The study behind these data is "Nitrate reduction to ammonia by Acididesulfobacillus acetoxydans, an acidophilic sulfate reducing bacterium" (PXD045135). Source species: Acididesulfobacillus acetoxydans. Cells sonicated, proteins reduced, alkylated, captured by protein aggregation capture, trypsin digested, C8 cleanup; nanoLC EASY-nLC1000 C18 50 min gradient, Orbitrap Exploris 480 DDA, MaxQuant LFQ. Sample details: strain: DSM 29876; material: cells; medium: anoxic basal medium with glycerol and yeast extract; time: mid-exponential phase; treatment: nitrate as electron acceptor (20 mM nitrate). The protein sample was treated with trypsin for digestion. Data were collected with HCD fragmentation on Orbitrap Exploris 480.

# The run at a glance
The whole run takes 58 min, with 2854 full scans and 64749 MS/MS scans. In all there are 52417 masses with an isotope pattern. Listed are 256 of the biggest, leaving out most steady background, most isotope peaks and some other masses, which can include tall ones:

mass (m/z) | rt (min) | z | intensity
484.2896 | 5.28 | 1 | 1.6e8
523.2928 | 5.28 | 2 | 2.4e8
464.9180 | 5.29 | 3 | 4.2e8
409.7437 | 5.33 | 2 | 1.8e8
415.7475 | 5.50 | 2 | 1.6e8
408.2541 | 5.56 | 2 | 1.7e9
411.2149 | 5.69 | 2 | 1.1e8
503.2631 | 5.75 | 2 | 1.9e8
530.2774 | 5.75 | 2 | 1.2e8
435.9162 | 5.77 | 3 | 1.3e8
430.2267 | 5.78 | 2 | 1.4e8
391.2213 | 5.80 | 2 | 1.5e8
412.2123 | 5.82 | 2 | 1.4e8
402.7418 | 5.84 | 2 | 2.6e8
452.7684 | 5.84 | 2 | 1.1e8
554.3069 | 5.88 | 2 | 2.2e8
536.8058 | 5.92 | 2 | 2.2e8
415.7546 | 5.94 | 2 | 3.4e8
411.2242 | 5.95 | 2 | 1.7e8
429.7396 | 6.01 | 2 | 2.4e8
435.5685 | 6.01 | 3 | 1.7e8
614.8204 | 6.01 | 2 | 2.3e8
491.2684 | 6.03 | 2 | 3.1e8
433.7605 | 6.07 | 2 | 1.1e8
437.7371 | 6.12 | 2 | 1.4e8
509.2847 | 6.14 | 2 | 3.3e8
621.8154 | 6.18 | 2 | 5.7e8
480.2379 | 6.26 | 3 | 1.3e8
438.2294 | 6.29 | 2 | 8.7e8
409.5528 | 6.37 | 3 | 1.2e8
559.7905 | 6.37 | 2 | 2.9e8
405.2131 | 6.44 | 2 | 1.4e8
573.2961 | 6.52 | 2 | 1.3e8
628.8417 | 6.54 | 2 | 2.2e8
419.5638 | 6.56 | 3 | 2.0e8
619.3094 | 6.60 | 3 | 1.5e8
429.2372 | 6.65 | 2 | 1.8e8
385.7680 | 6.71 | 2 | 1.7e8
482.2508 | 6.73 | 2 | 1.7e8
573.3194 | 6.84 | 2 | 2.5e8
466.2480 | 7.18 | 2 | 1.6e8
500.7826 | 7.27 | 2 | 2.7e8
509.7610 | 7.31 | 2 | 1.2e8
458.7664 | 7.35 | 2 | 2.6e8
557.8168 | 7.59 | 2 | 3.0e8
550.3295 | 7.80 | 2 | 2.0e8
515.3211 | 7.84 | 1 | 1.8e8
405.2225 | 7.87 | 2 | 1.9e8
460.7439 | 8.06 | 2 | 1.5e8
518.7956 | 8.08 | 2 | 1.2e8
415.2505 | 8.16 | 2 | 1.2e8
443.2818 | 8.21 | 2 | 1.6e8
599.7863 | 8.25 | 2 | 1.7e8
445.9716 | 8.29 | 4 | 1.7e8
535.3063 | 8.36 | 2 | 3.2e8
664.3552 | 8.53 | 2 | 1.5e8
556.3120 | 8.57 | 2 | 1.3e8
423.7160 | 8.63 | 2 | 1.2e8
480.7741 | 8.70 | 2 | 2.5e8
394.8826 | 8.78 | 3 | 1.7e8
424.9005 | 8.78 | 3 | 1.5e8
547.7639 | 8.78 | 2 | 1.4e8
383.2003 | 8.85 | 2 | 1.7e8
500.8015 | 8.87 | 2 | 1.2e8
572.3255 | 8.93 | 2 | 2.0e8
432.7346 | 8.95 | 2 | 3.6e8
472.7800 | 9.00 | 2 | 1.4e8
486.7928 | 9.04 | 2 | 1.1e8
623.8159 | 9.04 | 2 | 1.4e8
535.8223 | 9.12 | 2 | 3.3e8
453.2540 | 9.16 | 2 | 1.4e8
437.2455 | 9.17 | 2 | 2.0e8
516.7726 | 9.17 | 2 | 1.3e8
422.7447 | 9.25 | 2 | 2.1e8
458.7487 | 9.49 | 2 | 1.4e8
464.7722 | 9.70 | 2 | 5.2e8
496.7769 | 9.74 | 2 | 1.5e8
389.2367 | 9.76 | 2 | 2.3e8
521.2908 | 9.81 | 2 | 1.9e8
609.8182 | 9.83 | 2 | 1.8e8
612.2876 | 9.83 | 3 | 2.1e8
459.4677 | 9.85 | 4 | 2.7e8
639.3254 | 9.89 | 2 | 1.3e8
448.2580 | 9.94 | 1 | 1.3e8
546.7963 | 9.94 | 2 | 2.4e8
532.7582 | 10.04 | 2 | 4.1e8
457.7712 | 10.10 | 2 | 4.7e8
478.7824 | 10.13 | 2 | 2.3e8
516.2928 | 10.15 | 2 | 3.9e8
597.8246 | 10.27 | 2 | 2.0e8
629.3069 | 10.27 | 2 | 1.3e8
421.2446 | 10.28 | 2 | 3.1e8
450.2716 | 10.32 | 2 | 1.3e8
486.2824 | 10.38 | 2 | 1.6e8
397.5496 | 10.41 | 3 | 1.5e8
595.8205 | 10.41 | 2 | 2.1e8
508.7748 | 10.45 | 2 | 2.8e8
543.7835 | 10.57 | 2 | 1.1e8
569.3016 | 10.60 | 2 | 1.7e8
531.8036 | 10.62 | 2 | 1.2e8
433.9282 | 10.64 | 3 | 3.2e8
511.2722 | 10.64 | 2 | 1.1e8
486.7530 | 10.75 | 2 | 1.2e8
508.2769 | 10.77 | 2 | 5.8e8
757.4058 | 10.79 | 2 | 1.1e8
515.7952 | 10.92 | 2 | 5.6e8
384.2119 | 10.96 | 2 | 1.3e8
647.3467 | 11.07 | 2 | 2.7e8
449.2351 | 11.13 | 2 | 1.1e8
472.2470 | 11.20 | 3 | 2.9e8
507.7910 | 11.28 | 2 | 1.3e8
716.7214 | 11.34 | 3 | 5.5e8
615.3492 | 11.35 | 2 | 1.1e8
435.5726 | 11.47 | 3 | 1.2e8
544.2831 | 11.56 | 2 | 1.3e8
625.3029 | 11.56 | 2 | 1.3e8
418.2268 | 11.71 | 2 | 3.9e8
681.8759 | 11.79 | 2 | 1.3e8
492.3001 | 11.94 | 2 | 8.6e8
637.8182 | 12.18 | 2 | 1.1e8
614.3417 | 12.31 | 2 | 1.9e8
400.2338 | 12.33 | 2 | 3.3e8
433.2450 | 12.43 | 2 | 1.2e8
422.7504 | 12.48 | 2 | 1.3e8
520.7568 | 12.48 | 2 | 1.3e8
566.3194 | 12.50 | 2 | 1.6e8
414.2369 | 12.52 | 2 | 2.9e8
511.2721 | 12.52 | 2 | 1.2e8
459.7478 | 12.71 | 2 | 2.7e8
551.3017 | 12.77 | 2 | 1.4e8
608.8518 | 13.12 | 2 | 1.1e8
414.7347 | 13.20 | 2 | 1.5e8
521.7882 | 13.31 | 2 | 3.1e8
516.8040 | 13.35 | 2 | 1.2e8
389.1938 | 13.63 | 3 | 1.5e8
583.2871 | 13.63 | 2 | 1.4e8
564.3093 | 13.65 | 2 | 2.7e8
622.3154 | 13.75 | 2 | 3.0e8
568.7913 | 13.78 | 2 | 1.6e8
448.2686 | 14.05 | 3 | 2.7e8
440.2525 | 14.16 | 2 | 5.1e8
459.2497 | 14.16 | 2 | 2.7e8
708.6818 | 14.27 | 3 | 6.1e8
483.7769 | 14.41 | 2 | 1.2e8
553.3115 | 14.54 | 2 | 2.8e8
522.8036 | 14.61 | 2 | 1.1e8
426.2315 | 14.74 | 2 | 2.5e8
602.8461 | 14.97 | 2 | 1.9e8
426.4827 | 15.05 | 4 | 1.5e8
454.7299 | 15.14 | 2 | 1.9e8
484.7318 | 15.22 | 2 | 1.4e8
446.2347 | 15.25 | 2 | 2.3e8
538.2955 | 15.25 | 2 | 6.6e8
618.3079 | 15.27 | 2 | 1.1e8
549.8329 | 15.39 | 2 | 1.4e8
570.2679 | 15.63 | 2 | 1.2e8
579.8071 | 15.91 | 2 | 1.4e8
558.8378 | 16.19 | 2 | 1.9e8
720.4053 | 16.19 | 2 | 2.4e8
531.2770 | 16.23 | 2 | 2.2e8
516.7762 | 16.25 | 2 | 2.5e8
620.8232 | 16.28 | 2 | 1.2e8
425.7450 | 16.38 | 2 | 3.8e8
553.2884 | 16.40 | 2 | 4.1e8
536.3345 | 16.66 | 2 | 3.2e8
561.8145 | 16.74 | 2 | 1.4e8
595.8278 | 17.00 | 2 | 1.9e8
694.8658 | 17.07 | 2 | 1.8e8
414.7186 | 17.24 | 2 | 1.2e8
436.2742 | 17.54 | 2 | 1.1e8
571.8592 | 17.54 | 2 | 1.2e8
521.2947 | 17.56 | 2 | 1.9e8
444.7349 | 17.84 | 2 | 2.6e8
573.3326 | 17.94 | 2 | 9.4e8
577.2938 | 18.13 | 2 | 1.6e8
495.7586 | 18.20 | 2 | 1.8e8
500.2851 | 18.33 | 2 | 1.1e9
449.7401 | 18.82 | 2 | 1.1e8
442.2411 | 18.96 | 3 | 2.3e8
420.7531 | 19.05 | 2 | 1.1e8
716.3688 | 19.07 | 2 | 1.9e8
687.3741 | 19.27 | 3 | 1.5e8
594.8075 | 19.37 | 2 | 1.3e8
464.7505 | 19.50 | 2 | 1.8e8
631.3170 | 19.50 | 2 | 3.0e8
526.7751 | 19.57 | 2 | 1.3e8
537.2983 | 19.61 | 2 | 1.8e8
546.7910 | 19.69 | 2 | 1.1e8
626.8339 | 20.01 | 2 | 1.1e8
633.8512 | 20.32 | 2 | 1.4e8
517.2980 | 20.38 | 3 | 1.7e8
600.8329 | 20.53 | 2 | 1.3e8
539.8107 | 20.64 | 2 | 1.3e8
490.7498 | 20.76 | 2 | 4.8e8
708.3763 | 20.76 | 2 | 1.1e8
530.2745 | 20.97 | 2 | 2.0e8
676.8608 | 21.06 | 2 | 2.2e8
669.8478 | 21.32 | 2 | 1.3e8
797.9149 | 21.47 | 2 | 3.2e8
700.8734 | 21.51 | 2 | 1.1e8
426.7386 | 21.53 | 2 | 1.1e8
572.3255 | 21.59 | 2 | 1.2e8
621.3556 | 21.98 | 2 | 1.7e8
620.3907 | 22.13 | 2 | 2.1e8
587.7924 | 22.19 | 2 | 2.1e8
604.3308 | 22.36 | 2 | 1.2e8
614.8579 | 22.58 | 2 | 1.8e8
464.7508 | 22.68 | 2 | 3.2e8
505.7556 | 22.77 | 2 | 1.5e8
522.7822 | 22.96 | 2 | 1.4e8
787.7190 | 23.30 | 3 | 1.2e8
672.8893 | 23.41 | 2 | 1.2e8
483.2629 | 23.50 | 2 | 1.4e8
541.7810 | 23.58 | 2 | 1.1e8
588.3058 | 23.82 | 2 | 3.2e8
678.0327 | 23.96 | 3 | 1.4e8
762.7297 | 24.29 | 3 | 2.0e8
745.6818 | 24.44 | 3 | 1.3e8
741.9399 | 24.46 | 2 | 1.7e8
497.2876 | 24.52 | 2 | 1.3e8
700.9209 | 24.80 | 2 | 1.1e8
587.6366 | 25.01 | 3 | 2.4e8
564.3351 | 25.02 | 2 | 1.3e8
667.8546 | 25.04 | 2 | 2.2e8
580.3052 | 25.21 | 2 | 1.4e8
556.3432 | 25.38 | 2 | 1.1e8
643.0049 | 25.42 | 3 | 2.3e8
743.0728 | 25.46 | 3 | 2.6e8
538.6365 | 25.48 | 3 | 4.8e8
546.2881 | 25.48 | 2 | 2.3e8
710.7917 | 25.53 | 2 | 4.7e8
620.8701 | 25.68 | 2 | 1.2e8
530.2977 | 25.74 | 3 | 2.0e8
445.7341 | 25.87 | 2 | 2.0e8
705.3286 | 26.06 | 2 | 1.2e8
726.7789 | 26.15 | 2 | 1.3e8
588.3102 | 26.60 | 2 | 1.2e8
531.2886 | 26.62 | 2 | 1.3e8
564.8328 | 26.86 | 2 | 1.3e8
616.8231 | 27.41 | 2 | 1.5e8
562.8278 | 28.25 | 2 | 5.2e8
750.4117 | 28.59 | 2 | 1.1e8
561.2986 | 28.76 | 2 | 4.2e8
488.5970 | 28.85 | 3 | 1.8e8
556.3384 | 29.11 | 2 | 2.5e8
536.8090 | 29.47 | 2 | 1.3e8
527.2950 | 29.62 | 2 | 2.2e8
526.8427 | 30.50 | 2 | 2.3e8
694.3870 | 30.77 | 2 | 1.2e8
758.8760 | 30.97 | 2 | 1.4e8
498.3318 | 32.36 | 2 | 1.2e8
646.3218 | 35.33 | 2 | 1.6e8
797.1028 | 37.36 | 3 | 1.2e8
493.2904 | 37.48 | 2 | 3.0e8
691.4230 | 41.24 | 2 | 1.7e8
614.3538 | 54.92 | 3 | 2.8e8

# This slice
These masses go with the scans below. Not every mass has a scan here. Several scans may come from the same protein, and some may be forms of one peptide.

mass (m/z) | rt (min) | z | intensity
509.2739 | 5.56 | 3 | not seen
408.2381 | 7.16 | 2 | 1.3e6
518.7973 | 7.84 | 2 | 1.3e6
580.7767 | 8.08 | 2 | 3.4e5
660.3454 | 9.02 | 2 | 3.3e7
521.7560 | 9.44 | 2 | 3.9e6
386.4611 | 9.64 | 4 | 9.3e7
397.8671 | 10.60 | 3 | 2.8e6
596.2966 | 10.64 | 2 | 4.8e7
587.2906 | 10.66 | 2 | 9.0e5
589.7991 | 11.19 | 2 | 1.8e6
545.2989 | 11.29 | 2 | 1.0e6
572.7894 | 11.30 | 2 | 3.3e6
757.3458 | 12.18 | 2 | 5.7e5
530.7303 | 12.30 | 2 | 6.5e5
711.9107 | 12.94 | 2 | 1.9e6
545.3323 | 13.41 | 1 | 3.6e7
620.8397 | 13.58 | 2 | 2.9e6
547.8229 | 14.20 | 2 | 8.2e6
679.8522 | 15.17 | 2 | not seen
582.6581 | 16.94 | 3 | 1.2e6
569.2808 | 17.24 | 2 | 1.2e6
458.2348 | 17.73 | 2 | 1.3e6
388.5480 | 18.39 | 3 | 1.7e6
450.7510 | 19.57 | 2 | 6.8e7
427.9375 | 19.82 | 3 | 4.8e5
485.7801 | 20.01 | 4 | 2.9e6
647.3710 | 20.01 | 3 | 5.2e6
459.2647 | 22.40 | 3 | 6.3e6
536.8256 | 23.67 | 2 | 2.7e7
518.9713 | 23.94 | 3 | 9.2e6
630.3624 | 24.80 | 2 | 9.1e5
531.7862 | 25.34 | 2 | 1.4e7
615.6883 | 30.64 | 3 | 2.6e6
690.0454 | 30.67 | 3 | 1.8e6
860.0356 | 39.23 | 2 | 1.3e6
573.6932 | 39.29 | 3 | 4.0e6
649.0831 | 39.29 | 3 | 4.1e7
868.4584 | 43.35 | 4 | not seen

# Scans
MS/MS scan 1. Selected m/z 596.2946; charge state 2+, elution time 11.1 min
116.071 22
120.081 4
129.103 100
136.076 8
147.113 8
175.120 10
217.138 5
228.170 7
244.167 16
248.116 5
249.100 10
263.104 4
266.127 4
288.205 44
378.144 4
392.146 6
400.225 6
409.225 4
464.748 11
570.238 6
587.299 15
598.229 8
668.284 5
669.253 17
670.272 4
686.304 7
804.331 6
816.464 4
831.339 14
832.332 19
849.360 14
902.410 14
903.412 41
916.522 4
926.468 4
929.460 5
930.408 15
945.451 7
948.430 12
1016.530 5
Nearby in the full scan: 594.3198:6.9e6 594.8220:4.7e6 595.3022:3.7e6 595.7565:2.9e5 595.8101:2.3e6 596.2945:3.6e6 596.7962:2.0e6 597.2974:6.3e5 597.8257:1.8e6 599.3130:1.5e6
Candidates:
* QHEGYAYVKP, probability 90%
What each peak is: 116.071 = y1, 136.076 = Imm-Y, 244.167 = y2, 248.116 = b2-H2O, 249.100 = b2-NH3, 266.127 = b2, 378.144 = b3-NH3, 598.229 = b5-NH3, 668.284 = b6-H2O, 832.332 = b7-NH3, 849.360 = b7, 926.468 = y8, 948.430 = b8

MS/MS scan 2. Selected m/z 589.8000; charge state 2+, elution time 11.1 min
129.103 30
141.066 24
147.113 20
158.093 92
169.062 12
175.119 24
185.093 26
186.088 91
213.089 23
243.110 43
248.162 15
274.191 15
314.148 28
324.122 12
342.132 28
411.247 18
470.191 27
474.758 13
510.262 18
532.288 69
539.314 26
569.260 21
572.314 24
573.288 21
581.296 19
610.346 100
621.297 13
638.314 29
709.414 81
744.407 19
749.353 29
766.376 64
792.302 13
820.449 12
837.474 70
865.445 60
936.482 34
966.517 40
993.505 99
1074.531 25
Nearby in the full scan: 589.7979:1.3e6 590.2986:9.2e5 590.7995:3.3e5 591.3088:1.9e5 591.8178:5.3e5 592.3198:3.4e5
Candidates:
* NAGAVQQDFTK, probability 99%
What each peak is: 129.103 = y1-H2O, 147.113 = y1, 158.093 = a2, 169.062 = b2-NH3, 186.088 = b2, 243.110 = b3, 248.162 = y2, 314.148 = b4, 510.262 = y4, 621.297 = y5-NH3, 638.314 = y5, 749.353 = y6-NH3, 766.376 = y6, 865.445 = y7, 936.482 = y8, 993.505 = y9

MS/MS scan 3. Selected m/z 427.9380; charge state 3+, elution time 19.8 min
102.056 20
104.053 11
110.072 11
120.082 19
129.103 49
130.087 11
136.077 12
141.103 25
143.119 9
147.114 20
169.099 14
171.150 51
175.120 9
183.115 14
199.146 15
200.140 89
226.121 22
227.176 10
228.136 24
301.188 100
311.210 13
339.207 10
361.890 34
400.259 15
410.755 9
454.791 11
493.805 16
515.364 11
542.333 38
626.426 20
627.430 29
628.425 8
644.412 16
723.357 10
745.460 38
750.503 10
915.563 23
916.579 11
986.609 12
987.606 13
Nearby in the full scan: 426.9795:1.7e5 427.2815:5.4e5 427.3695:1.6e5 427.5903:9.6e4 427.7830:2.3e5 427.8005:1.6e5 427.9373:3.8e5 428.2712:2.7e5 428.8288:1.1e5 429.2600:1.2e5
Candidates:
* VVPAGITEIVRK, probability 99%
What each peak is: 102.056 = Imm-E, 129.103 = y1-H2O, 130.087 = y1-NH3, 147.114 = y1, 171.150 = a2, 199.146 = b2, 226.121 = internal PAG, 339.207 = internal PAGI, 361.890 = y10+++, 493.805 = y9++, 515.364 = y4, 542.333 = y10++, 644.412 = y5, 745.460 = y6, 915.563 = y8, 986.609 = y9, 987.606 = y9 M+1

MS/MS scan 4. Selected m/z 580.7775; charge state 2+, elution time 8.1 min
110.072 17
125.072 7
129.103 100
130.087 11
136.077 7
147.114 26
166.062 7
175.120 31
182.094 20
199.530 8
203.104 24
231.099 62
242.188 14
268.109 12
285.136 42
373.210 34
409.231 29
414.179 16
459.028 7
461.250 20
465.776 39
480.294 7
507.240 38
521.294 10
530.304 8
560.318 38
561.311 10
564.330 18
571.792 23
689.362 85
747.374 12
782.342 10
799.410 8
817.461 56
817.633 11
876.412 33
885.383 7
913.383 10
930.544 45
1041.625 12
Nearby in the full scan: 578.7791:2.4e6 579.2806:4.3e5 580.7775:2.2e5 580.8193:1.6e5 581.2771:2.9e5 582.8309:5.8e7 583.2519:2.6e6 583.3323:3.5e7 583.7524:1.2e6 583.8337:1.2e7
Candidates:
* FHEMATAPEK, probability 99%
What each peak is: 110.072 = Imm-H, 129.103 = y1-H2O, 130.087 = y1-NH3, 147.114 = y1, 285.136 = b2, 373.210 = y3, 414.179 = b3, 507.240 = y9++, 747.374 = y7, 876.412 = y8, 885.383 = b8
Probable co-eluting peptide: TELKEVTGQR, charge 2, m/z 580.82; its peaks: 175.120 = y1, 231.099 = b2, 461.250 = y4, 560.318 = y5, 689.362 = y6, 817.461 = y7, 930.544 = y8

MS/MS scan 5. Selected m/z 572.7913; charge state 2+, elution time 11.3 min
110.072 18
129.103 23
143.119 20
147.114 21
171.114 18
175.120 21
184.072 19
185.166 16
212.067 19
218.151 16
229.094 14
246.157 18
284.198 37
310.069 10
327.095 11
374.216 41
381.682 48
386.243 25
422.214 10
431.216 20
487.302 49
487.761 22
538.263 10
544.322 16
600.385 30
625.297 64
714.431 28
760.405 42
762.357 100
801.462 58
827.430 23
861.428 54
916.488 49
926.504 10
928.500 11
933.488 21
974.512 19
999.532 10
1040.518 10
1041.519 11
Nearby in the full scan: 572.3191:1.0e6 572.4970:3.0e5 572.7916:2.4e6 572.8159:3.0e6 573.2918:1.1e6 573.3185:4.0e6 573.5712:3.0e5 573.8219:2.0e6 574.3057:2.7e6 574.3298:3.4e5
Candidates:
* NNDSNLIQAR, probability 99%
What each peak is: 175.120 = y1, 212.067 = b2-NH3, 229.094 = b2, 246.157 = y2, 327.095 = b3-NH3, 374.216 = y3, 487.302 = y4, 600.385 = y5, 714.431 = y6, 801.462 = y7, 916.488 = y8
Probable co-eluting peptide: VIFERDPAAK, charge 2, m/z 573.32; its peaks: 147.114 = y1, 218.151 = y2, 386.243 = y4, 760.405 = b6, 933.488 = y8, 999.532 = b9

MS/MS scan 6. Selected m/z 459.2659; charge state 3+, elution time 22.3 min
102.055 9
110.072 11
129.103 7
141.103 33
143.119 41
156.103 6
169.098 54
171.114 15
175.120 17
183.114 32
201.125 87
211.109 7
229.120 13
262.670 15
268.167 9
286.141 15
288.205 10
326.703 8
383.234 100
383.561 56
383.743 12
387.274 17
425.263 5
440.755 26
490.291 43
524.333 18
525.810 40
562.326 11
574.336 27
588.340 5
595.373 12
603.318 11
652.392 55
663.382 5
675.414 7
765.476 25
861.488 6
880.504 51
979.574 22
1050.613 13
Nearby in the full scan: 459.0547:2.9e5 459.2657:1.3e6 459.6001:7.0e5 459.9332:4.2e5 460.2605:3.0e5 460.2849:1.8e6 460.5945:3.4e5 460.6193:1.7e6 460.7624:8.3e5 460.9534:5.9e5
Candidates:
* EVPAVDLGAHVIR, probability 99%
What each peak is: 102.055 = a1, 110.072 = Imm-H, 141.103 = internal PA-CO, 169.098 = internal PA, 175.120 = y1, 201.125 = a2, 211.109 = b2-H2O, 229.120 = b2, 262.670 = y4++, 268.167 = internal VPA, 288.205 = y2, 326.703 = y6++, 387.274 = y3, 440.755 = y8++, 490.291 = y9++, 524.333 = y4, 525.810 = y10++, 574.336 = y11++, 595.373 = y5, 652.392 = y6, 765.476 = y7, 880.504 = y8, 979.574 = y9, 1050.613 = y10
Probable co-eluting peptide: GIDTQWLHHIR, charge 3, m/z 459.25; its peaks: 171.114 = b2, 286.141 = b3, 425.263 = y3, 562.326 = y4, 675.414 = y5, 861.488 = y6

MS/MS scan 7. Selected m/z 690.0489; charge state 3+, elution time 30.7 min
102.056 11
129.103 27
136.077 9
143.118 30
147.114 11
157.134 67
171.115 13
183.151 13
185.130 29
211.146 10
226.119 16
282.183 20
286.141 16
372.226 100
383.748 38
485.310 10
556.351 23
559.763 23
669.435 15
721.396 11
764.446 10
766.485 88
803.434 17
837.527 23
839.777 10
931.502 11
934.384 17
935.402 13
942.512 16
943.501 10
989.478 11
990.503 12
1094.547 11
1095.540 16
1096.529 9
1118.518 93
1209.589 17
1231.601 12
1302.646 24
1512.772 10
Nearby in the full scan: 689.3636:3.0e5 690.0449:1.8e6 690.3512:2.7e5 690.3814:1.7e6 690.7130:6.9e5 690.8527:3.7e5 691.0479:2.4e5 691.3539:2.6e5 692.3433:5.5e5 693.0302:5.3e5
Candidates:
* AIDEGRFAEEIAPLAIPQK, probability 99%
What each peak is: 102.056 = Imm-E, 129.103 = y1-H2O, 147.114 = y1, 157.134 = a2, 183.151 = internal PL-CO, 185.130 = b2, 211.146 = internal PL, 226.119 = internal PQ, 282.183 = internal IAP, 372.226 = y3, 383.748 = y7++, 485.310 = y4, 556.351 = y5, 559.763 = b10++, 669.435 = y6, 766.485 = y7, 837.527 = y8, 942.512 = y17++, 989.478 = b9, 1118.518 = b10, 1231.601 = b11, 1302.646 = b12, 1512.772 = b14

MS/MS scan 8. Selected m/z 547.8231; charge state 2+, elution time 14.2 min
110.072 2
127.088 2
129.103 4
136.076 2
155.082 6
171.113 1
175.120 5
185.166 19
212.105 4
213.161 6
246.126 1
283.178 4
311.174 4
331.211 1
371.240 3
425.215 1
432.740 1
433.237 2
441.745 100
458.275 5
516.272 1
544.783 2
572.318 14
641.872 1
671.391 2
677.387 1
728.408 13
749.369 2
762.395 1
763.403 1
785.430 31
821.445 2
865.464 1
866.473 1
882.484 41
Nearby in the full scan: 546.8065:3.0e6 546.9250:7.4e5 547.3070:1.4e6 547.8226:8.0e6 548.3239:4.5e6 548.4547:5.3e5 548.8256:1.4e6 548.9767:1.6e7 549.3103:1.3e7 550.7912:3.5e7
Candidates:
* VIPGGVNSPVR, probability 99%
What each peak is: 127.088 = internal PG-CO, 155.082 = internal PG, 175.120 = y1, 185.166 = a2, 212.105 = internal PGG, 213.161 = b2, 311.174 = internal PGGV, 371.240 = y3, 425.215 = internal PGGVN, 432.740 = y9-H2O++, 441.745 = y9++, 458.275 = y4, 572.318 = y5, 671.391 = y6, 728.408 = y7, 785.430 = y8, 865.464 = y9-NH3, 882.484 = y9

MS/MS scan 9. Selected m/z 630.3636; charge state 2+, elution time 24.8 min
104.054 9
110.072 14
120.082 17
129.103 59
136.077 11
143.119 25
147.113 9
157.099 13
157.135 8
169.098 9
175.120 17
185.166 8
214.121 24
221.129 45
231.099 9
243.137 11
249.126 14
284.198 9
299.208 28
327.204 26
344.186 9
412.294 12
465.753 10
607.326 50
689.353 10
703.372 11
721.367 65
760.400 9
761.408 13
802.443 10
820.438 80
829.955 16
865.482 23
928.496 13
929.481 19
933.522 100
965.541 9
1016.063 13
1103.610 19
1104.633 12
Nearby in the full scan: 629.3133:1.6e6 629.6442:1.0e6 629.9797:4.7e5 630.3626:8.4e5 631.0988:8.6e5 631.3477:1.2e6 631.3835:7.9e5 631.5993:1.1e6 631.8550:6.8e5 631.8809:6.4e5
Candidates:
* GVGILVNPAYTR, probability 99%
What each peak is: 129.103 = a2, 136.077 = Imm-Y, 157.099 = b2, 169.098 = internal PA, 175.120 = y1, 214.121 = b3, 284.198 = internal GIL, 299.208 = a4, 327.204 = b4, 607.326 = y5, 721.367 = y6, 820.438 = y7, 933.522 = y8

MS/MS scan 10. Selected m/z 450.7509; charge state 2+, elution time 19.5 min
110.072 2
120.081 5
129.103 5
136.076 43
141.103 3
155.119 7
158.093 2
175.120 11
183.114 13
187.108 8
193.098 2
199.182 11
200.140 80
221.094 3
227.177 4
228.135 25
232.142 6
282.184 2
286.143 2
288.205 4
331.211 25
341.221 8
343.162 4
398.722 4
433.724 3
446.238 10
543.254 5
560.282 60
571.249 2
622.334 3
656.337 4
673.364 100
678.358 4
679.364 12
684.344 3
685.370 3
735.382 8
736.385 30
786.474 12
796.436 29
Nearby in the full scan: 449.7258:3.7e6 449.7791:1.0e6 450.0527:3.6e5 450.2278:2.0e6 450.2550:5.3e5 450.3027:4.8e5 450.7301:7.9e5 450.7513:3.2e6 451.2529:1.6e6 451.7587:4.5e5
Candidates:
* NLLNDVGR, probability 99%
What each peak is: 158.093 = y1-NH3, 175.120 = y1, 199.182 = internal LL-CO, 200.140 = a2, 227.177 = internal LL, 228.135 = b2, 232.142 = y2, 331.211 = y3, 341.221 = b3, 343.162 = internal LND, 446.238 = y4, 543.254 = y5-NH3, 560.282 = y5, 656.337 = y6-NH3, 673.364 = y6

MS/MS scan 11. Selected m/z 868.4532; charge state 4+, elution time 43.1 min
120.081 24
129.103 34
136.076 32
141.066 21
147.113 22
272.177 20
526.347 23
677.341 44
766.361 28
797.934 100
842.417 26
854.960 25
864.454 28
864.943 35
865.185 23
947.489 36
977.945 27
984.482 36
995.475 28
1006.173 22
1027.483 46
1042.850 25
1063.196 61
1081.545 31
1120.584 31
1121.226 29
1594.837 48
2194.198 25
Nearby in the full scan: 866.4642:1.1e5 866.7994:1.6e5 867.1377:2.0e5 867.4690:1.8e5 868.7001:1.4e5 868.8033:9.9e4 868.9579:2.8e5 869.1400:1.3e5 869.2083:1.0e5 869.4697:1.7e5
Candidates: not identified

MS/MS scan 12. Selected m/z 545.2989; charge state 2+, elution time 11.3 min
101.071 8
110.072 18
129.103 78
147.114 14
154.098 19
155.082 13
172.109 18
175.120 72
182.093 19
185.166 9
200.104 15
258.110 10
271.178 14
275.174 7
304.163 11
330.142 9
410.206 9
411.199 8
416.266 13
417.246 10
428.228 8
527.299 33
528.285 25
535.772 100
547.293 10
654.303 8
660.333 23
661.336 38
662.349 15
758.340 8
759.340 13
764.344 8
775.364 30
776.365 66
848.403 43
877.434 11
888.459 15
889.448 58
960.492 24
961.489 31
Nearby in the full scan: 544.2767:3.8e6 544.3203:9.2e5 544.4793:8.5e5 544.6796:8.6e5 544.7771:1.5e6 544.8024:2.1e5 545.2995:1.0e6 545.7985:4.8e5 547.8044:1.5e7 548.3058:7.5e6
Candidates:
* KLSDELEGAK, probability 90%
What each peak is: 129.103 = y1-H2O, 147.114 = y1, 275.174 = y3, 848.403 = y8, 961.489 = y9

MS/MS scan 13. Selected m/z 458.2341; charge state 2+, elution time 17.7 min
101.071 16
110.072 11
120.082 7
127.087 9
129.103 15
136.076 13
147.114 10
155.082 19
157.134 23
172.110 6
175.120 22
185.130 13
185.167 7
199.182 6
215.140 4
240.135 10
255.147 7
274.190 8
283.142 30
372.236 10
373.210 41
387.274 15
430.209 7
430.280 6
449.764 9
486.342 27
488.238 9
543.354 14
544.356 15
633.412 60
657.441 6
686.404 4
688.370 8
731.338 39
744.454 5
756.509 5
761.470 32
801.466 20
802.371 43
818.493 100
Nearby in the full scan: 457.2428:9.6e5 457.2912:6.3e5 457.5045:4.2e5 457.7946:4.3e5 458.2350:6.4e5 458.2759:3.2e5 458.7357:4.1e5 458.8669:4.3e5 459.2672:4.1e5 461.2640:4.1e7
Candidates:
* IAGWDPEK, probability 99%
What each peak is: 129.103 = y1-H2O, 147.114 = y1, 157.134 = a2, 185.130 = b2, 373.210 = y3, 488.238 = y4, 731.338 = y6, 802.371 = y7

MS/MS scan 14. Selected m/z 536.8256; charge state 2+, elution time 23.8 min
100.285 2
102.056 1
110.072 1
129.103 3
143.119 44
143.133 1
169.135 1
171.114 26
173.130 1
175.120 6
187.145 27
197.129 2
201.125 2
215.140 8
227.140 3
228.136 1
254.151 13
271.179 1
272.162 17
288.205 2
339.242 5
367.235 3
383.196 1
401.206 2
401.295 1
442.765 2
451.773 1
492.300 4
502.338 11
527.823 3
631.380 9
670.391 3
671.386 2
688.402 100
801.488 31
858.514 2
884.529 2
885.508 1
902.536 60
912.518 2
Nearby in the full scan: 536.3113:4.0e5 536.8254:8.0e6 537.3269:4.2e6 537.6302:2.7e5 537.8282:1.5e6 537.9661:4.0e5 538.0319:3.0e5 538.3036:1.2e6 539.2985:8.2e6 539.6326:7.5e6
Candidates:
* AVTLGETIIR, probability 99%
What each peak is: 102.056 = Imm-E, 143.119 = a2, 171.114 = b2, 173.130 = internal VT-CO, 175.120 = y1, 187.145 = internal TL-CO, 197.129 = internal TL-H2O, 201.125 = internal VT, 215.140 = internal TL, 254.151 = b3-H2O, 271.179 = y2-NH3, 272.162 = b3, 288.205 = y2, 367.235 = b4-H2O, 401.206 = internal TLGE, 442.765 = y8-H2O++, 451.773 = y8++, 492.300 = y9-H2O++, 502.338 = y4, 527.823 = p-H2O++, 631.380 = y5, 670.391 = y6-H2O, 688.402 = y6, 801.488 = y7, 884.529 = y8-H2O, 885.508 = y8-NH3, 902.536 = y8

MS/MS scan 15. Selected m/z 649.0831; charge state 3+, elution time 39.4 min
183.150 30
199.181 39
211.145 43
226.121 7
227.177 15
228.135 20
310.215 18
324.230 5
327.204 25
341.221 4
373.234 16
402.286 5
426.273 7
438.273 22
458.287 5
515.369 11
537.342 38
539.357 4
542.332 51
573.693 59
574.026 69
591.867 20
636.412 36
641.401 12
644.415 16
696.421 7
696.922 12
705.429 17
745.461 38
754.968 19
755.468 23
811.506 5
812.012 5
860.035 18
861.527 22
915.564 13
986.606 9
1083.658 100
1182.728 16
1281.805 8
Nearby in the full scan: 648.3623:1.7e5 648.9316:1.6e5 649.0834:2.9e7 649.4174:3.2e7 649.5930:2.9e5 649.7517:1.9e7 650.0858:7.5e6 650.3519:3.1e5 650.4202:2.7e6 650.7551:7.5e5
Compared with scan 3, the neutral mass is about 663.44 Da heavier. The peaks in common include scan 3's y4, y5, y6, y8, y9 and y10++.
Candidates:
* LLPLVQVVPAGITEIVRK, probability 99%
What each peak is: 183.150 = internal LP-CO, 199.181 = a2, 211.145 = internal LP, 226.121 = internal PAG, 227.177 = b2, 228.135 = internal VQ, 310.215 = internal PLV, 324.230 = b3, 327.204 = internal VQV, 341.221 = internal LVQ, 373.234 = y6++, 402.286 = y3, 426.273 = internal VQVV, 438.273 = internal PLVQ, 458.287 = y8++, 515.369 = y4, 537.342 = internal PLVQV, 542.332 = y10++, 573.693 = y16+++, 574.026 = y16+++ M+1, 591.867 = y11++, 636.412 = internal PLVQVV, 641.401 = y12++, 644.415 = y5, 696.421 = y13-H2O++, 696.922 = y13-NH3++, 705.429 = y13++, 745.461 = y6, 754.968 = y14++, 755.468 = y14++ M+1, 811.506 = y15++, 812.012 = y15++ M+1, 860.035 = y16++, 915.564 = y8, 986.606 = y9, 1083.658 = y10, 1182.728 = y11, 1281.805 = y12

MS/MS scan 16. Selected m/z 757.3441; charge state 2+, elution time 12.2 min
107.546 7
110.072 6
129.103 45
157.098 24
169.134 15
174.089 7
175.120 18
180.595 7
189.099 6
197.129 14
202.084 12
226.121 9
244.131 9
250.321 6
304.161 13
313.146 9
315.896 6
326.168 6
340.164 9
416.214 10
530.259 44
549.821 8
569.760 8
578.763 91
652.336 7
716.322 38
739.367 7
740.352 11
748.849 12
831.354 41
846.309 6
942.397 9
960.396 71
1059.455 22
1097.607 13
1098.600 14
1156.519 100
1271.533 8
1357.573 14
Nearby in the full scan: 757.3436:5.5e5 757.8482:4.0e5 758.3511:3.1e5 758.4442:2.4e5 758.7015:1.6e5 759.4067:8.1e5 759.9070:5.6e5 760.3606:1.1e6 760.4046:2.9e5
Candidates:
* GVSNPVEDGEPEER, probability 99%
What each peak is: 129.103 = a2, 157.098 = b2, 169.134 = internal PV-CO, 174.089 = internal SN-CO, 175.120 = y1, 197.129 = internal PV, 202.084 = internal SN, 226.121 = b3-H2O, 244.131 = b3, 304.161 = y2, 340.164 = b4-H2O, 530.259 = y4, 569.760 = y10-H2O++, 578.763 = y10++, 716.322 = y6, 831.354 = y7, 942.397 = y8-H2O, 960.396 = y8, 1059.455 = y9, 1156.519 = y10, 1357.573 = y12

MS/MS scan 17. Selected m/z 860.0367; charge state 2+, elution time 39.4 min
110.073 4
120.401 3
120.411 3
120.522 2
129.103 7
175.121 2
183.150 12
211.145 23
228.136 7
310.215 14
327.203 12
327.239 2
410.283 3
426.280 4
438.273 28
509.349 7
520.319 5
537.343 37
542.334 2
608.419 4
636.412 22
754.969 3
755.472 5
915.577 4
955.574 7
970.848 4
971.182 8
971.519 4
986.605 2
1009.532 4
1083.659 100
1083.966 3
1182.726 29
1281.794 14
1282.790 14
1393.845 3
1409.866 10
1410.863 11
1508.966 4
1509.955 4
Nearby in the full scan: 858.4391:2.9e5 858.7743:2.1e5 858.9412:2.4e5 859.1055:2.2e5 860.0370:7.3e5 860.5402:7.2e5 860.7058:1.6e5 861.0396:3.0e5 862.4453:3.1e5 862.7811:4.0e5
Against scan 15, the neutral mass is about 226.17 Da lighter. Shared peaks include that scan's y9, y10, y10++, y11, y12 and y14++.
Candidates:
* PLVQVVPAGITEIVRK, probability 90%
What each peak is: 129.103 = y1-H2O, 183.150 = a2, 211.145 = b2, 228.136 = internal VQ, 310.215 = b3, 327.203 = internal VQV, 438.273 = b4, 509.349 = a5, 520.319 = b5-NH3, 537.343 = b5, 542.334 = y10++, 608.419 = a6, 636.412 = b6, 754.969 = y14++, 755.472 = y14++ M+1, 986.605 = y9, 1083.659 = y10, 1182.726 = y11, 1281.794 = y12, 1282.790 = y12 M+1, 1409.866 = y13, 1410.863 = y13 M+1

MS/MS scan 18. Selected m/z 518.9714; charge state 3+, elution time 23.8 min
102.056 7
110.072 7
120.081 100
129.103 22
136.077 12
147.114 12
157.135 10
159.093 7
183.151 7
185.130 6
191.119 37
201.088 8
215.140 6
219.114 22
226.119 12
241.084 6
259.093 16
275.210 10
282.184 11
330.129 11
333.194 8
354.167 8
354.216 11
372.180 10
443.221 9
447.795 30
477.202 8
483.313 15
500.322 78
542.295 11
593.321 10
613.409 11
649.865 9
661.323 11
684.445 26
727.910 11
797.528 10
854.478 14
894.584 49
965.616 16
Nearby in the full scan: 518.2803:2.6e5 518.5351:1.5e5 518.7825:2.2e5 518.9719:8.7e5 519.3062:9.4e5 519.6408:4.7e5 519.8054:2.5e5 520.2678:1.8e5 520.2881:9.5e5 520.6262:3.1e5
Candidates:
* FAEEIAPLAIPQKK, probability 99%
What each peak is: 102.056 = Imm-E, 120.081 = Imm-F, 129.103 = y1-H2O, 147.114 = y1, 157.135 = internal IA-CO, 185.130 = internal IA, 191.119 = a2, 201.088 = internal AE, 219.114 = b2, 226.119 = internal PQ, 241.084 = internal EE-H2O, 259.093 = internal EE, 275.210 = y2, 282.184 = internal IAP, 330.129 = internal AEE, 354.167 = internal EEI-H2O, 354.216 = internal PQK, 372.180 = internal EEI, 447.795 = y8++, 477.202 = b4, 483.313 = y9++, 500.322 = y4, 613.409 = y5, 661.323 = b6, 684.445 = y6, 797.528 = y7, 894.584 = y8, 965.616 = y9

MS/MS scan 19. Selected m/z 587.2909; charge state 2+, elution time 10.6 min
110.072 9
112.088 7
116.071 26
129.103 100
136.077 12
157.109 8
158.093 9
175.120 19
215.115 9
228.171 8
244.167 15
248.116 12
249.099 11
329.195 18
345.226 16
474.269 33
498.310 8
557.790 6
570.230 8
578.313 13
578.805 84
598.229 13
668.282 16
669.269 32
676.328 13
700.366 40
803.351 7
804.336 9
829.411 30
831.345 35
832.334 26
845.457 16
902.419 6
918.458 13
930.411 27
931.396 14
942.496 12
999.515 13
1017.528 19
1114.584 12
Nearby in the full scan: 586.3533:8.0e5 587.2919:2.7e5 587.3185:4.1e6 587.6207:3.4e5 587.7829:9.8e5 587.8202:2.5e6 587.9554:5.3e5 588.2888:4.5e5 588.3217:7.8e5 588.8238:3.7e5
Candidates: no reliable match

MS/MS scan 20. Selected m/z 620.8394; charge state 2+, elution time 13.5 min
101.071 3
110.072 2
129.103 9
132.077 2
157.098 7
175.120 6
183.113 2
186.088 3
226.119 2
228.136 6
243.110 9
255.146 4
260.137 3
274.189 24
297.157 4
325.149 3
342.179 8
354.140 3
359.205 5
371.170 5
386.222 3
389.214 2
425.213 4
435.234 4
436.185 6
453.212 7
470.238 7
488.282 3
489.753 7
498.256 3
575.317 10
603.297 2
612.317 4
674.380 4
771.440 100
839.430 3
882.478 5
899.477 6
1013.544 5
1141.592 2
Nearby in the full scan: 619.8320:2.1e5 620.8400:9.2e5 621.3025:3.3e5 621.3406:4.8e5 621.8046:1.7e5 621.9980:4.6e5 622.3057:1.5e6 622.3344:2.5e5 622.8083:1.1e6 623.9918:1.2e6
Candidates:
* VGANQPVSVDVR, probability 99%
What each peak is: 101.071 = Imm-Q, 129.103 = a2, 157.098 = b2, 175.120 = y1, 186.088 = internal AN, 226.119 = internal QP, 228.136 = b3, 243.110 = internal NQ, 274.189 = y2, 325.149 = b4-NH3, 342.179 = b4, 371.170 = internal GANQ, 386.222 = y7++, 389.214 = y3, 453.212 = b5-NH3, 470.238 = b5, 488.282 = y4, 498.256 = internal PVSVD, 575.317 = y5, 612.317 = p-NH3++, 674.380 = y6, 771.440 = y7, 882.478 = y8-NH3, 1013.544 = y9, 1141.592 = y11

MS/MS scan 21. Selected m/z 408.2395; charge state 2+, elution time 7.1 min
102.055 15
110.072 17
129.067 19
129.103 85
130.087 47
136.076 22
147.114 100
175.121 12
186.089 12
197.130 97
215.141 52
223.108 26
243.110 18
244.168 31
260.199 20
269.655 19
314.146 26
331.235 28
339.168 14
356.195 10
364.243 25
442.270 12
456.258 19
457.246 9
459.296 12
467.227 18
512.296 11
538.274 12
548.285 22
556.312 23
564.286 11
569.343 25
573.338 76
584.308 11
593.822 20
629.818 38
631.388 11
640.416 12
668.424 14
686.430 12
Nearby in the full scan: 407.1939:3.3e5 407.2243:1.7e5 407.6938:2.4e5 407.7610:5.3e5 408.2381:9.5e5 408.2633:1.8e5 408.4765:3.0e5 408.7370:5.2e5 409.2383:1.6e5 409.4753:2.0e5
Candidates:
* EINQAIK, probability 99%
What each peak is: 102.055 = a1, 129.103 = y1-H2O, 130.087 = y1-NH3, 147.114 = y1, 215.141 = a2, 243.110 = internal NQ, 260.199 = y2, 314.146 = internal NQA, 331.235 = y3, 339.168 = b3-H2O, 356.195 = internal INQ, 442.270 = y4-NH3, 459.296 = y4, 467.227 = b4-H2O, 556.312 = y5-NH3, 573.338 = y5, 686.430 = y6

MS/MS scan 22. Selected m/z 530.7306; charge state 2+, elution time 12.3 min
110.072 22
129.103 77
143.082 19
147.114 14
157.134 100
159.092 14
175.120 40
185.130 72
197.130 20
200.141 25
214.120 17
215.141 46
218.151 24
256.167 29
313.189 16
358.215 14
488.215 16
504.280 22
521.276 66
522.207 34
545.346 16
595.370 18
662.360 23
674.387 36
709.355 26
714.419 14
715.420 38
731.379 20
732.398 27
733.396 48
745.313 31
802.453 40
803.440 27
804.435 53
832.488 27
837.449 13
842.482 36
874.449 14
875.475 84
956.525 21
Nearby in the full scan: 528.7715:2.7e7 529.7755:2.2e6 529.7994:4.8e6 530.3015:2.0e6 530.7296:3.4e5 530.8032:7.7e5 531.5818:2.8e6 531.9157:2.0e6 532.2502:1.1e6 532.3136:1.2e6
Candidates:
* WEMMHNGR, probability 90%
What each peak is: 110.072 = Imm-H, 159.092 = Imm-W, 175.120 = y1, 522.207 = p-NH3++, 745.313 = y6

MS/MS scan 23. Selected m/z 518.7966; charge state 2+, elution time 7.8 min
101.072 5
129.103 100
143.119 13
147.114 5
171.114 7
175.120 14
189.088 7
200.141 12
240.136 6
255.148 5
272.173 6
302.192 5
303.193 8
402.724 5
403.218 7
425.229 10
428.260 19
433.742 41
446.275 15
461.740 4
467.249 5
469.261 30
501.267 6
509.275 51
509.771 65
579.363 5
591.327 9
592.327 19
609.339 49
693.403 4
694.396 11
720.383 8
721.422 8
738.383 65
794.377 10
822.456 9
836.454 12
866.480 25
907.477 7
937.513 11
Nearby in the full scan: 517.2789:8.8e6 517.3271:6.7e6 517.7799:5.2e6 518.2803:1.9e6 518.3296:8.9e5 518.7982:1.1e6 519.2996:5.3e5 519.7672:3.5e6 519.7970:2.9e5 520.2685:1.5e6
Candidates:
* VAKEYGITR, probability 99%
What each peak is: 143.119 = a2, 171.114 = b2, 175.120 = y1, 200.141 = internal AK, 425.229 = y7-NH3++, 428.260 = y4-H2O, 433.742 = y7++, 446.275 = y4, 469.261 = y8++, 591.327 = y5-H2O, 609.339 = y5, 738.383 = y6, 866.480 = y7, 937.513 = y8

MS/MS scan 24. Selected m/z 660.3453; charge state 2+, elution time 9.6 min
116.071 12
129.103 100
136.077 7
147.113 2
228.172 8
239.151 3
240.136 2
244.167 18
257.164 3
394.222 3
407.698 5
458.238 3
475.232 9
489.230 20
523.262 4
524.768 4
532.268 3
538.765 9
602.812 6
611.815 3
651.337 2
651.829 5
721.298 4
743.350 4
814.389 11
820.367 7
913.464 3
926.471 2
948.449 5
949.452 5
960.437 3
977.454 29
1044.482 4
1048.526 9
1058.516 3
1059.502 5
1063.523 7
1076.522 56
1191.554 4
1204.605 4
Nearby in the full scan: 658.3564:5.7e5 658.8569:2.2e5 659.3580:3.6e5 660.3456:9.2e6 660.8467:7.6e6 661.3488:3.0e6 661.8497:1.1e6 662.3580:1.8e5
Against scan 1, this peptide measures about 128.10 Da heavier. Recurring here: scan 1's y1, y2 and y8. Moved by the same mass: that scan's b2 to 394.222 (b3 here), b7 to 977.454 (b8 here), b8 to 1076.522 (b9 here).
Candidates:
* KQHEGYAYVKP, probability 99%
What each peak is: 116.071 = y1, 136.077 = Imm-Y, 228.172 = internal VK, 239.151 = b2-H2O, 240.136 = b2-NH3, 244.167 = y2, 257.164 = b2, 394.222 = b3, 407.698 = b7++, 489.230 = b8++, 523.262 = b4, 532.268 = y9++, 538.765 = b9++, 602.812 = b10++, 651.337 = p-H2O++, 651.829 = p-NH3++, 743.350 = b6, 814.389 = b7, 926.471 = y8, 949.452 = a8, 977.454 = b8, 1048.526 = a9, 1058.516 = b9-H2O, 1059.502 = b9-NH3, 1063.523 = y9, 1076.522 = b9

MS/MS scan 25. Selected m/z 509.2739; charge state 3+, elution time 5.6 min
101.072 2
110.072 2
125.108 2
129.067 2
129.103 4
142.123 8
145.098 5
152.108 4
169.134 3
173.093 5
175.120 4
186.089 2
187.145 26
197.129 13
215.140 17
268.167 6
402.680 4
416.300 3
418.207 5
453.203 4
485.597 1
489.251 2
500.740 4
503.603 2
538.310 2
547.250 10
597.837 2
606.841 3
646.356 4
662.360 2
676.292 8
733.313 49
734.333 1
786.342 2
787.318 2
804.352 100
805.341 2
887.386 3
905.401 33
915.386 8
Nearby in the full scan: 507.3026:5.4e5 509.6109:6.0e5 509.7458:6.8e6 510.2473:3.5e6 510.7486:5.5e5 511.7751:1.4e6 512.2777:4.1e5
Candidates:
* ANQHTLSKDDLRK, probability 90%
What each peak is: 101.072 = Imm-Q, 110.072 = Imm-H, 129.103 = y1-H2O, 152.108 = y2++, 186.089 = b2, 416.300 = y3, 485.597 = y12+++, 489.251 = b9-H2O++, 503.603 = p-NH3+++, 538.310 = y9++, 547.250 = b10-NH3++, 597.837 = y10-H2O++, 606.841 = y10++, 646.356 = y5, 662.360 = y11-NH3++
Probable co-eluting peptide: LTAGEENER, charge 2, m/z 509.75; its peaks: 175.120 = y1, 215.140 = b2, 418.207 = y3, 676.292 = y5, 733.313 = y6, 804.352 = y7, 905.401 = y8

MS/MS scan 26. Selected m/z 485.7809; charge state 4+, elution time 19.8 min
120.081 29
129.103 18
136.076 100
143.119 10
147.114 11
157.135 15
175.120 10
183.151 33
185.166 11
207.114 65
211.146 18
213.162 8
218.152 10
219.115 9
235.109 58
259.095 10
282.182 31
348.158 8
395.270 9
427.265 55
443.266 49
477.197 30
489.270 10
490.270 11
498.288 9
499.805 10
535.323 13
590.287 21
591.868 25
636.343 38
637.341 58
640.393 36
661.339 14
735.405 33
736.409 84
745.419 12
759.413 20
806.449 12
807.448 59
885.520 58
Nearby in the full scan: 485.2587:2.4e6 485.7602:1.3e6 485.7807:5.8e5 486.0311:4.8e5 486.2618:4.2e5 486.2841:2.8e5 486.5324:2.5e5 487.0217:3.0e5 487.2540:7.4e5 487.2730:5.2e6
Compared with scan 18, the neutral mass is about 385.20 Da heavier. The peaks in common include that scan's b2, b4 and y1. Moved by the same mass, divided by the ion's charge: scan 18's y4 to 885.520 (y8 here), y8++ to 640.393 (y12++ here).
Candidates:
* FAEEIAPLAIPQKKGEAK, probability 99%
What each peak is: 120.081 = Imm-F, 129.103 = y1-H2O, 147.114 = y1, 218.152 = y2, 219.115 = b2, 282.182 = internal IAP, 348.158 = b3, 395.270 = internal IAPL, 427.265 = y12+++, 443.266 = y8++, 477.197 = b4, 499.805 = y9++, 535.323 = y10++, 590.287 = b5, 591.868 = y11++, 640.393 = y12++, 885.520 = y8
Probable co-eluting peptide: YAVFDQVK, charge 2, m/z 485.26; its peaks: 235.109 = b2, 489.270 = y4, 636.343 = y5, 735.405 = y6, 806.449 = y7

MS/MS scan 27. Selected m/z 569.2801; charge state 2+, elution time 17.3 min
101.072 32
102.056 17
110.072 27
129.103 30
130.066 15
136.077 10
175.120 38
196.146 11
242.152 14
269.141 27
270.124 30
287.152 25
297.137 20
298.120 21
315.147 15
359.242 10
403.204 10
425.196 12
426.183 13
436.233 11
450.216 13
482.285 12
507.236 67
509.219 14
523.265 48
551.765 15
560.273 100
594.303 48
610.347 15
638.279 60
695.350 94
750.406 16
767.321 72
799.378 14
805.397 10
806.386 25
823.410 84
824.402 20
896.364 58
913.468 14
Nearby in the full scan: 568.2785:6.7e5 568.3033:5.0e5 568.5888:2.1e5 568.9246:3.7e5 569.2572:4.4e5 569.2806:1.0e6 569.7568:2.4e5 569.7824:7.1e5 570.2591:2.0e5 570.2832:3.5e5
Candidates:
* QWQTASFNR, probability 99%
What each peak is: 101.072 = a1, 175.120 = y1, 287.152 = a2, 297.137 = b2-H2O, 298.120 = b2-NH3, 315.147 = b2, 403.204 = y7-H2O++, 425.196 = b3-H2O, 426.183 = b3-NH3, 436.233 = y3, 523.265 = y4, 560.273 = p-H2O++, 594.303 = y5, 695.350 = y6, 805.397 = y7-H2O, 806.386 = y7-NH3, 823.410 = y7
Probable co-eluting peptide: AGLEEMGGMSR, charge 2, m/z 569.26; its peaks: 242.152 = b3, 450.216 = y4, 507.236 = y5, 638.279 = y6, 767.321 = y7, 896.364 = y8

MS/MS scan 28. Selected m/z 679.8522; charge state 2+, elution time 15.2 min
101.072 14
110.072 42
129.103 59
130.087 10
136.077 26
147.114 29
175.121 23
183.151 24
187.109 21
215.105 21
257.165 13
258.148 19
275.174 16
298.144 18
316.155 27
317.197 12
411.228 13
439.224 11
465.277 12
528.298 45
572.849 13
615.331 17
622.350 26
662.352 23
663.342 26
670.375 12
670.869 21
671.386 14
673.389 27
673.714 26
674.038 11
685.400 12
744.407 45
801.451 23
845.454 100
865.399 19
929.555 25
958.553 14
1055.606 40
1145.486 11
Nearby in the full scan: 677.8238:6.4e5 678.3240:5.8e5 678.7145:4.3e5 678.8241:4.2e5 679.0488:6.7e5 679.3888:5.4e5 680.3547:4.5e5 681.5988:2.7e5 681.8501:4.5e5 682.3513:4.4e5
Candidates:
* ESSPITGEQIAAR, probability 99%
What each peak is: 101.072 = Imm-Q, 175.121 = y1, 317.197 = y3, 528.298 = y10++, 615.331 = y12++, 744.407 = y7, 845.454 = y8, 958.553 = y9, 1055.606 = y10

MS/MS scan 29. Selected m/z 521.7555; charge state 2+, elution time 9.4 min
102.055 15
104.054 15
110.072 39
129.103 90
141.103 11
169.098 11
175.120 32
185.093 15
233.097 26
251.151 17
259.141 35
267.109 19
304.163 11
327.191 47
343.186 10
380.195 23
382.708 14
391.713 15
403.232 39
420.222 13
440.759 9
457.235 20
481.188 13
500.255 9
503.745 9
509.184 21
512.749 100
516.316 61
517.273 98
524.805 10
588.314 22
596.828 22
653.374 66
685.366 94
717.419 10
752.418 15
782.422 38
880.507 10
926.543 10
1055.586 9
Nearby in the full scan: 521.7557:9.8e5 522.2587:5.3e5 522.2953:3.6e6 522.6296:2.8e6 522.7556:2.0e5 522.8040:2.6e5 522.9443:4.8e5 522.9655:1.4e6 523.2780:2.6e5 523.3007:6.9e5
Candidates:
* EMEHLVER, probability 99%
What each peak is: 102.055 = a1, 104.054 = Imm-M, 110.072 = Imm-H, 175.120 = y1, 233.097 = a2, 251.151 = internal HL, 267.109 = internal EH, 304.163 = y2, 327.191 = y5++, 380.195 = internal EHL, 382.708 = y6-H2O++, 391.713 = y6++, 403.232 = y3, 457.235 = y7++, 509.184 = b4-H2O, 512.749 = p-H2O++, 516.316 = y4, 653.374 = y5, 782.422 = y6
Probable co-eluting peptide: MKLHELKPAPGSTR, charge 3, m/z 522.29; its peaks: 420.222 = y4, 517.273 = y5, 588.314 = y6, 685.366 = y7, 752.418 = b6, 880.507 = b7, 926.543 = y9, 1055.586 = y10

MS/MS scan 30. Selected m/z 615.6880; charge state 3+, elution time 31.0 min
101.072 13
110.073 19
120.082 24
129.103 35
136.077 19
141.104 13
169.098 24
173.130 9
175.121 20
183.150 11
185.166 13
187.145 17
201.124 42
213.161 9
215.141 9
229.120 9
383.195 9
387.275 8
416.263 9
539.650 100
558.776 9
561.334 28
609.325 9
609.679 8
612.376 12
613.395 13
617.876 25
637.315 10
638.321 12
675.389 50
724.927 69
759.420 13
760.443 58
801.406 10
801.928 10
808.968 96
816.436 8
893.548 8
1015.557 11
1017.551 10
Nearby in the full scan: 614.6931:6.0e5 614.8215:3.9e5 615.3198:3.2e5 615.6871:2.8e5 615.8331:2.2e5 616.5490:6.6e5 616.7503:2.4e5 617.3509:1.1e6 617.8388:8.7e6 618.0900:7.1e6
Against scan 6, this peptide measures about 469.27 Da heavier. The peaks in common include that scan's b2 and y1. Moved by the same mass, divided by the ion's charge: that scan's y6++ to 561.334 (y10++ here), y8++ to 675.389 (y12++ here), y9++ to 724.927 (y13++ here), y10++ to 760.443 (y14++ here), y11++ to 808.968 (y15++ here).
Candidates:
* EVPAVDLGAHVIREAIR, probability 90%
What each peak is: 110.073 = Imm-H, 141.104 = internal PA-CO, 169.098 = internal PA, 175.121 = y1, 185.166 = internal VI-CO, 201.124 = a2, 213.161 = internal VI, 229.120 = b2, 383.195 = internal PAVD, 539.650 = y15+++, 561.334 = y10++, 609.679 = p-H2O+++, 617.876 = y11++, 675.389 = y12++, 724.927 = y13++, 760.443 = y14++, 808.968 = y15++

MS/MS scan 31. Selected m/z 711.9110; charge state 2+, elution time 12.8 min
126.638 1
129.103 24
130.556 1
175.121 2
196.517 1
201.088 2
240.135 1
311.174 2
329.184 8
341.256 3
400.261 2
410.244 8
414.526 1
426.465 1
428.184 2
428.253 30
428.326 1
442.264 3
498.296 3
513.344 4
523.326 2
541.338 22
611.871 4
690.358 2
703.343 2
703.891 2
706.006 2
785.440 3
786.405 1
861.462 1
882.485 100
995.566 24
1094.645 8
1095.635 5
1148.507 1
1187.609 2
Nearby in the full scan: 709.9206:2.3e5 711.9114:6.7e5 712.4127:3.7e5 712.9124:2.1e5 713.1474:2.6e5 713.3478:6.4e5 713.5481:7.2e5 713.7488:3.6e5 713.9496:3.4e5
Against scan 8, the neutral mass is about 328.18 Da heavier. Shared peaks include that scan's y1, y8 and y9. Shifted by that mass: that scan's b2 to 541.338 (b5 here).
Candidates:
* AEKVIPGGVNSPVR, probability 90%
What each peak is: 175.121 = y1, 201.088 = b2, 311.174 = b3-H2O, 329.184 = b3, 341.256 = internal KVI, 400.261 = a4, 410.244 = b4-H2O, 428.253 = b4, 513.344 = a5, 523.326 = b5-H2O, 541.338 = b5, 611.871 = y12++, 785.440 = y8, 882.485 = y9, 995.566 = y10, 1094.645 = y11

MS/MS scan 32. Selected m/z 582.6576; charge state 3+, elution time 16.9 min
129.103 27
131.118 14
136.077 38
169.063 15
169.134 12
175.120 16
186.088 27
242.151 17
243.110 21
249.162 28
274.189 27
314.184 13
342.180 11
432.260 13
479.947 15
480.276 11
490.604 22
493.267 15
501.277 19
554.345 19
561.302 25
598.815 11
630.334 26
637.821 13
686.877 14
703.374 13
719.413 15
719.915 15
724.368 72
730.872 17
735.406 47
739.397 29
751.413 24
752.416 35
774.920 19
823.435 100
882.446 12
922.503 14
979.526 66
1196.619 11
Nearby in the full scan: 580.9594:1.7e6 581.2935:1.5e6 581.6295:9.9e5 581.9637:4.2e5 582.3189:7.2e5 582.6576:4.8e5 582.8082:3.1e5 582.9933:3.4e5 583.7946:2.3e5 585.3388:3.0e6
Candidates:
* YLPIGAKEDKEIDVR, probability 90%
What each peak is: 136.077 = Imm-Y, 175.120 = y1, 242.151 = internal IGA, 249.162 = a2, 274.189 = y2, 490.604 = y13+++, 630.334 = y11++, 686.877 = y12++, 735.406 = y13++
Probable co-eluting peptide: GQGVVYESIGR, charge 2, m/z 582.81; its peaks: 186.088 = b2, 243.110 = b3, 342.180 = b4, 432.260 = y4, 561.302 = y5, 724.368 = y6, 823.435 = y7, 922.503 = y8, 979.526 = y9

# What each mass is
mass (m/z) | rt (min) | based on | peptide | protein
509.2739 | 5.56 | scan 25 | ANQHTLSKDDLRK | Nif-specific regulatory protein (A0A8S0VYX0)
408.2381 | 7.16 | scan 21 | EINQAIK | Uncharacterized protein (A0A8S0WM92)
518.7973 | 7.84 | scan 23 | VAKEYGITR | Acetyl-CoA acetyltransferase (A0A8S0WEZ2)
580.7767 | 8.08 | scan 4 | FHEMATAPEK | Nif-specific regulatory protein (A0A8S0VYX0)
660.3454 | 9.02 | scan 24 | KQHEGYAYVKP | DsrE/DsrF-like family (A0A8S0W884)
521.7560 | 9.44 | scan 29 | EMEHLVER | Nif-specific regulatory protein (A0A8S0VYX0)
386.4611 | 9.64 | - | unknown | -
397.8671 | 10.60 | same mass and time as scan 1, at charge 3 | QHEGYAYVKP | DsrE/DsrF-like family (A0A8S0W884)
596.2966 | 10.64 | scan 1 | QHEGYAYVKP | DsrE/DsrF-like family (A0A8S0W884)
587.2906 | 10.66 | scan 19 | unknown | -
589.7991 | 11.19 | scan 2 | NAGAVQQDFTK | Uncharacterized protein (A0A8S0WM92)
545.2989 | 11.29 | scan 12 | KLSDELEGAK | RNA polymerase sigma factor 54 interaction domain protein (A0A8S0WPQ9)
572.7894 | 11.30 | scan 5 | NNDSNLIQAR | Uncharacterized protein (A0A8S0WM92)
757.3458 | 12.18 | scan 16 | GVSNPVEDGEPEER | RNA polymerase sigma factor 54 interaction domain protein (A0A8S0WPQ9)
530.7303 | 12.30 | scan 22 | WEMMHNGR | Conserved protein with an ATPase domain (A0A8S0X0G8)
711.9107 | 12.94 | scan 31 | AEKVIPGGVNSPVR | hemL
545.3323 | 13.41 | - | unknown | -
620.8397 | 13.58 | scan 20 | VGANQPVSVDVR | RNA polymerase sigma factor 54 interaction domain protein (A0A8S0WPQ9)
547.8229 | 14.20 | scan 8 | VIPGGVNSPVR | hemL
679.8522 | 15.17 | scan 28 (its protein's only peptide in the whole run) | ESSPITGEQIAAR | HTH domain protein (A0A8S0WIM2) (rests on one peptide)
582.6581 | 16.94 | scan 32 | YLPIGAKEDKEIDVR | Nif-specific regulatory protein (A0A8S0VYX0)
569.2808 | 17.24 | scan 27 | QWQTASFNR | RNA polymerase sigma factor 54 interaction domain protein (A0A8S0WPQ9)
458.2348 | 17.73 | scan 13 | IAGWDPEK | Acetyl-CoA acetyltransferase (A0A8S0WEZ2)
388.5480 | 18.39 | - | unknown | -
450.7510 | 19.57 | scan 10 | NLLNDVGR | DsrE/DsrF-like family (A0A8S0W884)
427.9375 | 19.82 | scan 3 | VVPAGITEIVRK | DsrE/DsrF-like family (A0A8S0W884)
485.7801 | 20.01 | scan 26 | FAEEIAPLAIPQKKGEAK | Acetyl-CoA acetyltransferase (A0A8S0WEZ2)
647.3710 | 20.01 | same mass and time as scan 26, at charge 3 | FAEEIAPLAIPQKKGEAK | Acetyl-CoA acetyltransferase (A0A8S0WEZ2)
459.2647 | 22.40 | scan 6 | EVPAVDLGAHVIR | Acetyl-CoA acetyltransferase (A0A8S0WEZ2)
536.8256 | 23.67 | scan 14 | AVTLGETIIR | Acetyl-CoA acetyltransferase (A0A8S0WEZ2)
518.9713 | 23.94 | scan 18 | FAEEIAPLAIPQKK | Acetyl-CoA acetyltransferase (A0A8S0WEZ2)
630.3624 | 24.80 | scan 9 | GVGILVNPAYTR | RNA polymerase sigma factor 54 interaction domain protein (A0A8S0WPQ9)
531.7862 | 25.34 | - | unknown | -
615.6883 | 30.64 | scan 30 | EVPAVDLGAHVIREAIR | Acetyl-CoA acetyltransferase (A0A8S0WEZ2)
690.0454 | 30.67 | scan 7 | AIDEGRFAEEIAPLAIPQK | Acetyl-CoA acetyltransferase (A0A8S0WEZ2)
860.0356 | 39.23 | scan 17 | PLVQVVPAGITEIVRK | DsrE/DsrF-like family (A0A8S0W884)
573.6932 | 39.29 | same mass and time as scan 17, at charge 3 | PLVQVVPAGITEIVRK | DsrE/DsrF-like family (A0A8S0W884)
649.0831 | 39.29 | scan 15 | LLPLVQVVPAGITEIVRK | DsrE/DsrF-like family (A0A8S0W884)
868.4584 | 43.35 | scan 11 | unknown | -

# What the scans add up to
- Scans 1, 3, 10, 15, 17 and 24: 6 peptides of DsrE/DsrF-like family (DEACI_1552, A0A8S0W884). These scans cover residues 25-32 and 102-129 of its 129 residues.
- Scans 2, 5 and 21: 3 peptides of Uncharacterized protein (DEACI_1047, A0A8S0WM92). These scans cover residues 90-96, 110-120 and 144-153 of its 259 residues.
- Scans 4, 25, 29 and 32: 4 peptides of Nif-specific regulatory protein (DEACI_1610, A0A8S0VYX0). These scans cover residues 2-14, 275-289, 372-379 and 398-407 of its 471 residues.
- Scans 6, 7, 13, 14, 18, 23, 26 and 30: 8 peptides of Acetyl-CoA acetyltransferase (DEACI_1115, A0A8S0WEZ2). These scans cover residues 23-39, 94-103, 164-172, 189-212 and 330-337 of its 395 residues.
- Scans 8 and 31: 2 peptides of Glutamate-1-semialdehyde 2,1-aminomutase (hemL, A0A8S0Y379). These scans cover residues 15-28 of its 430 residues.
- Scans 9, 12, 16, 20 and 27: 5 peptides of RNA polymerase sigma factor 54 interaction domain protein (DEACI_2528, A0A8S0WPQ9). These scans cover residues 64-72, 143-154, 232-241, 381-392 and 516-529 of its 578 residues.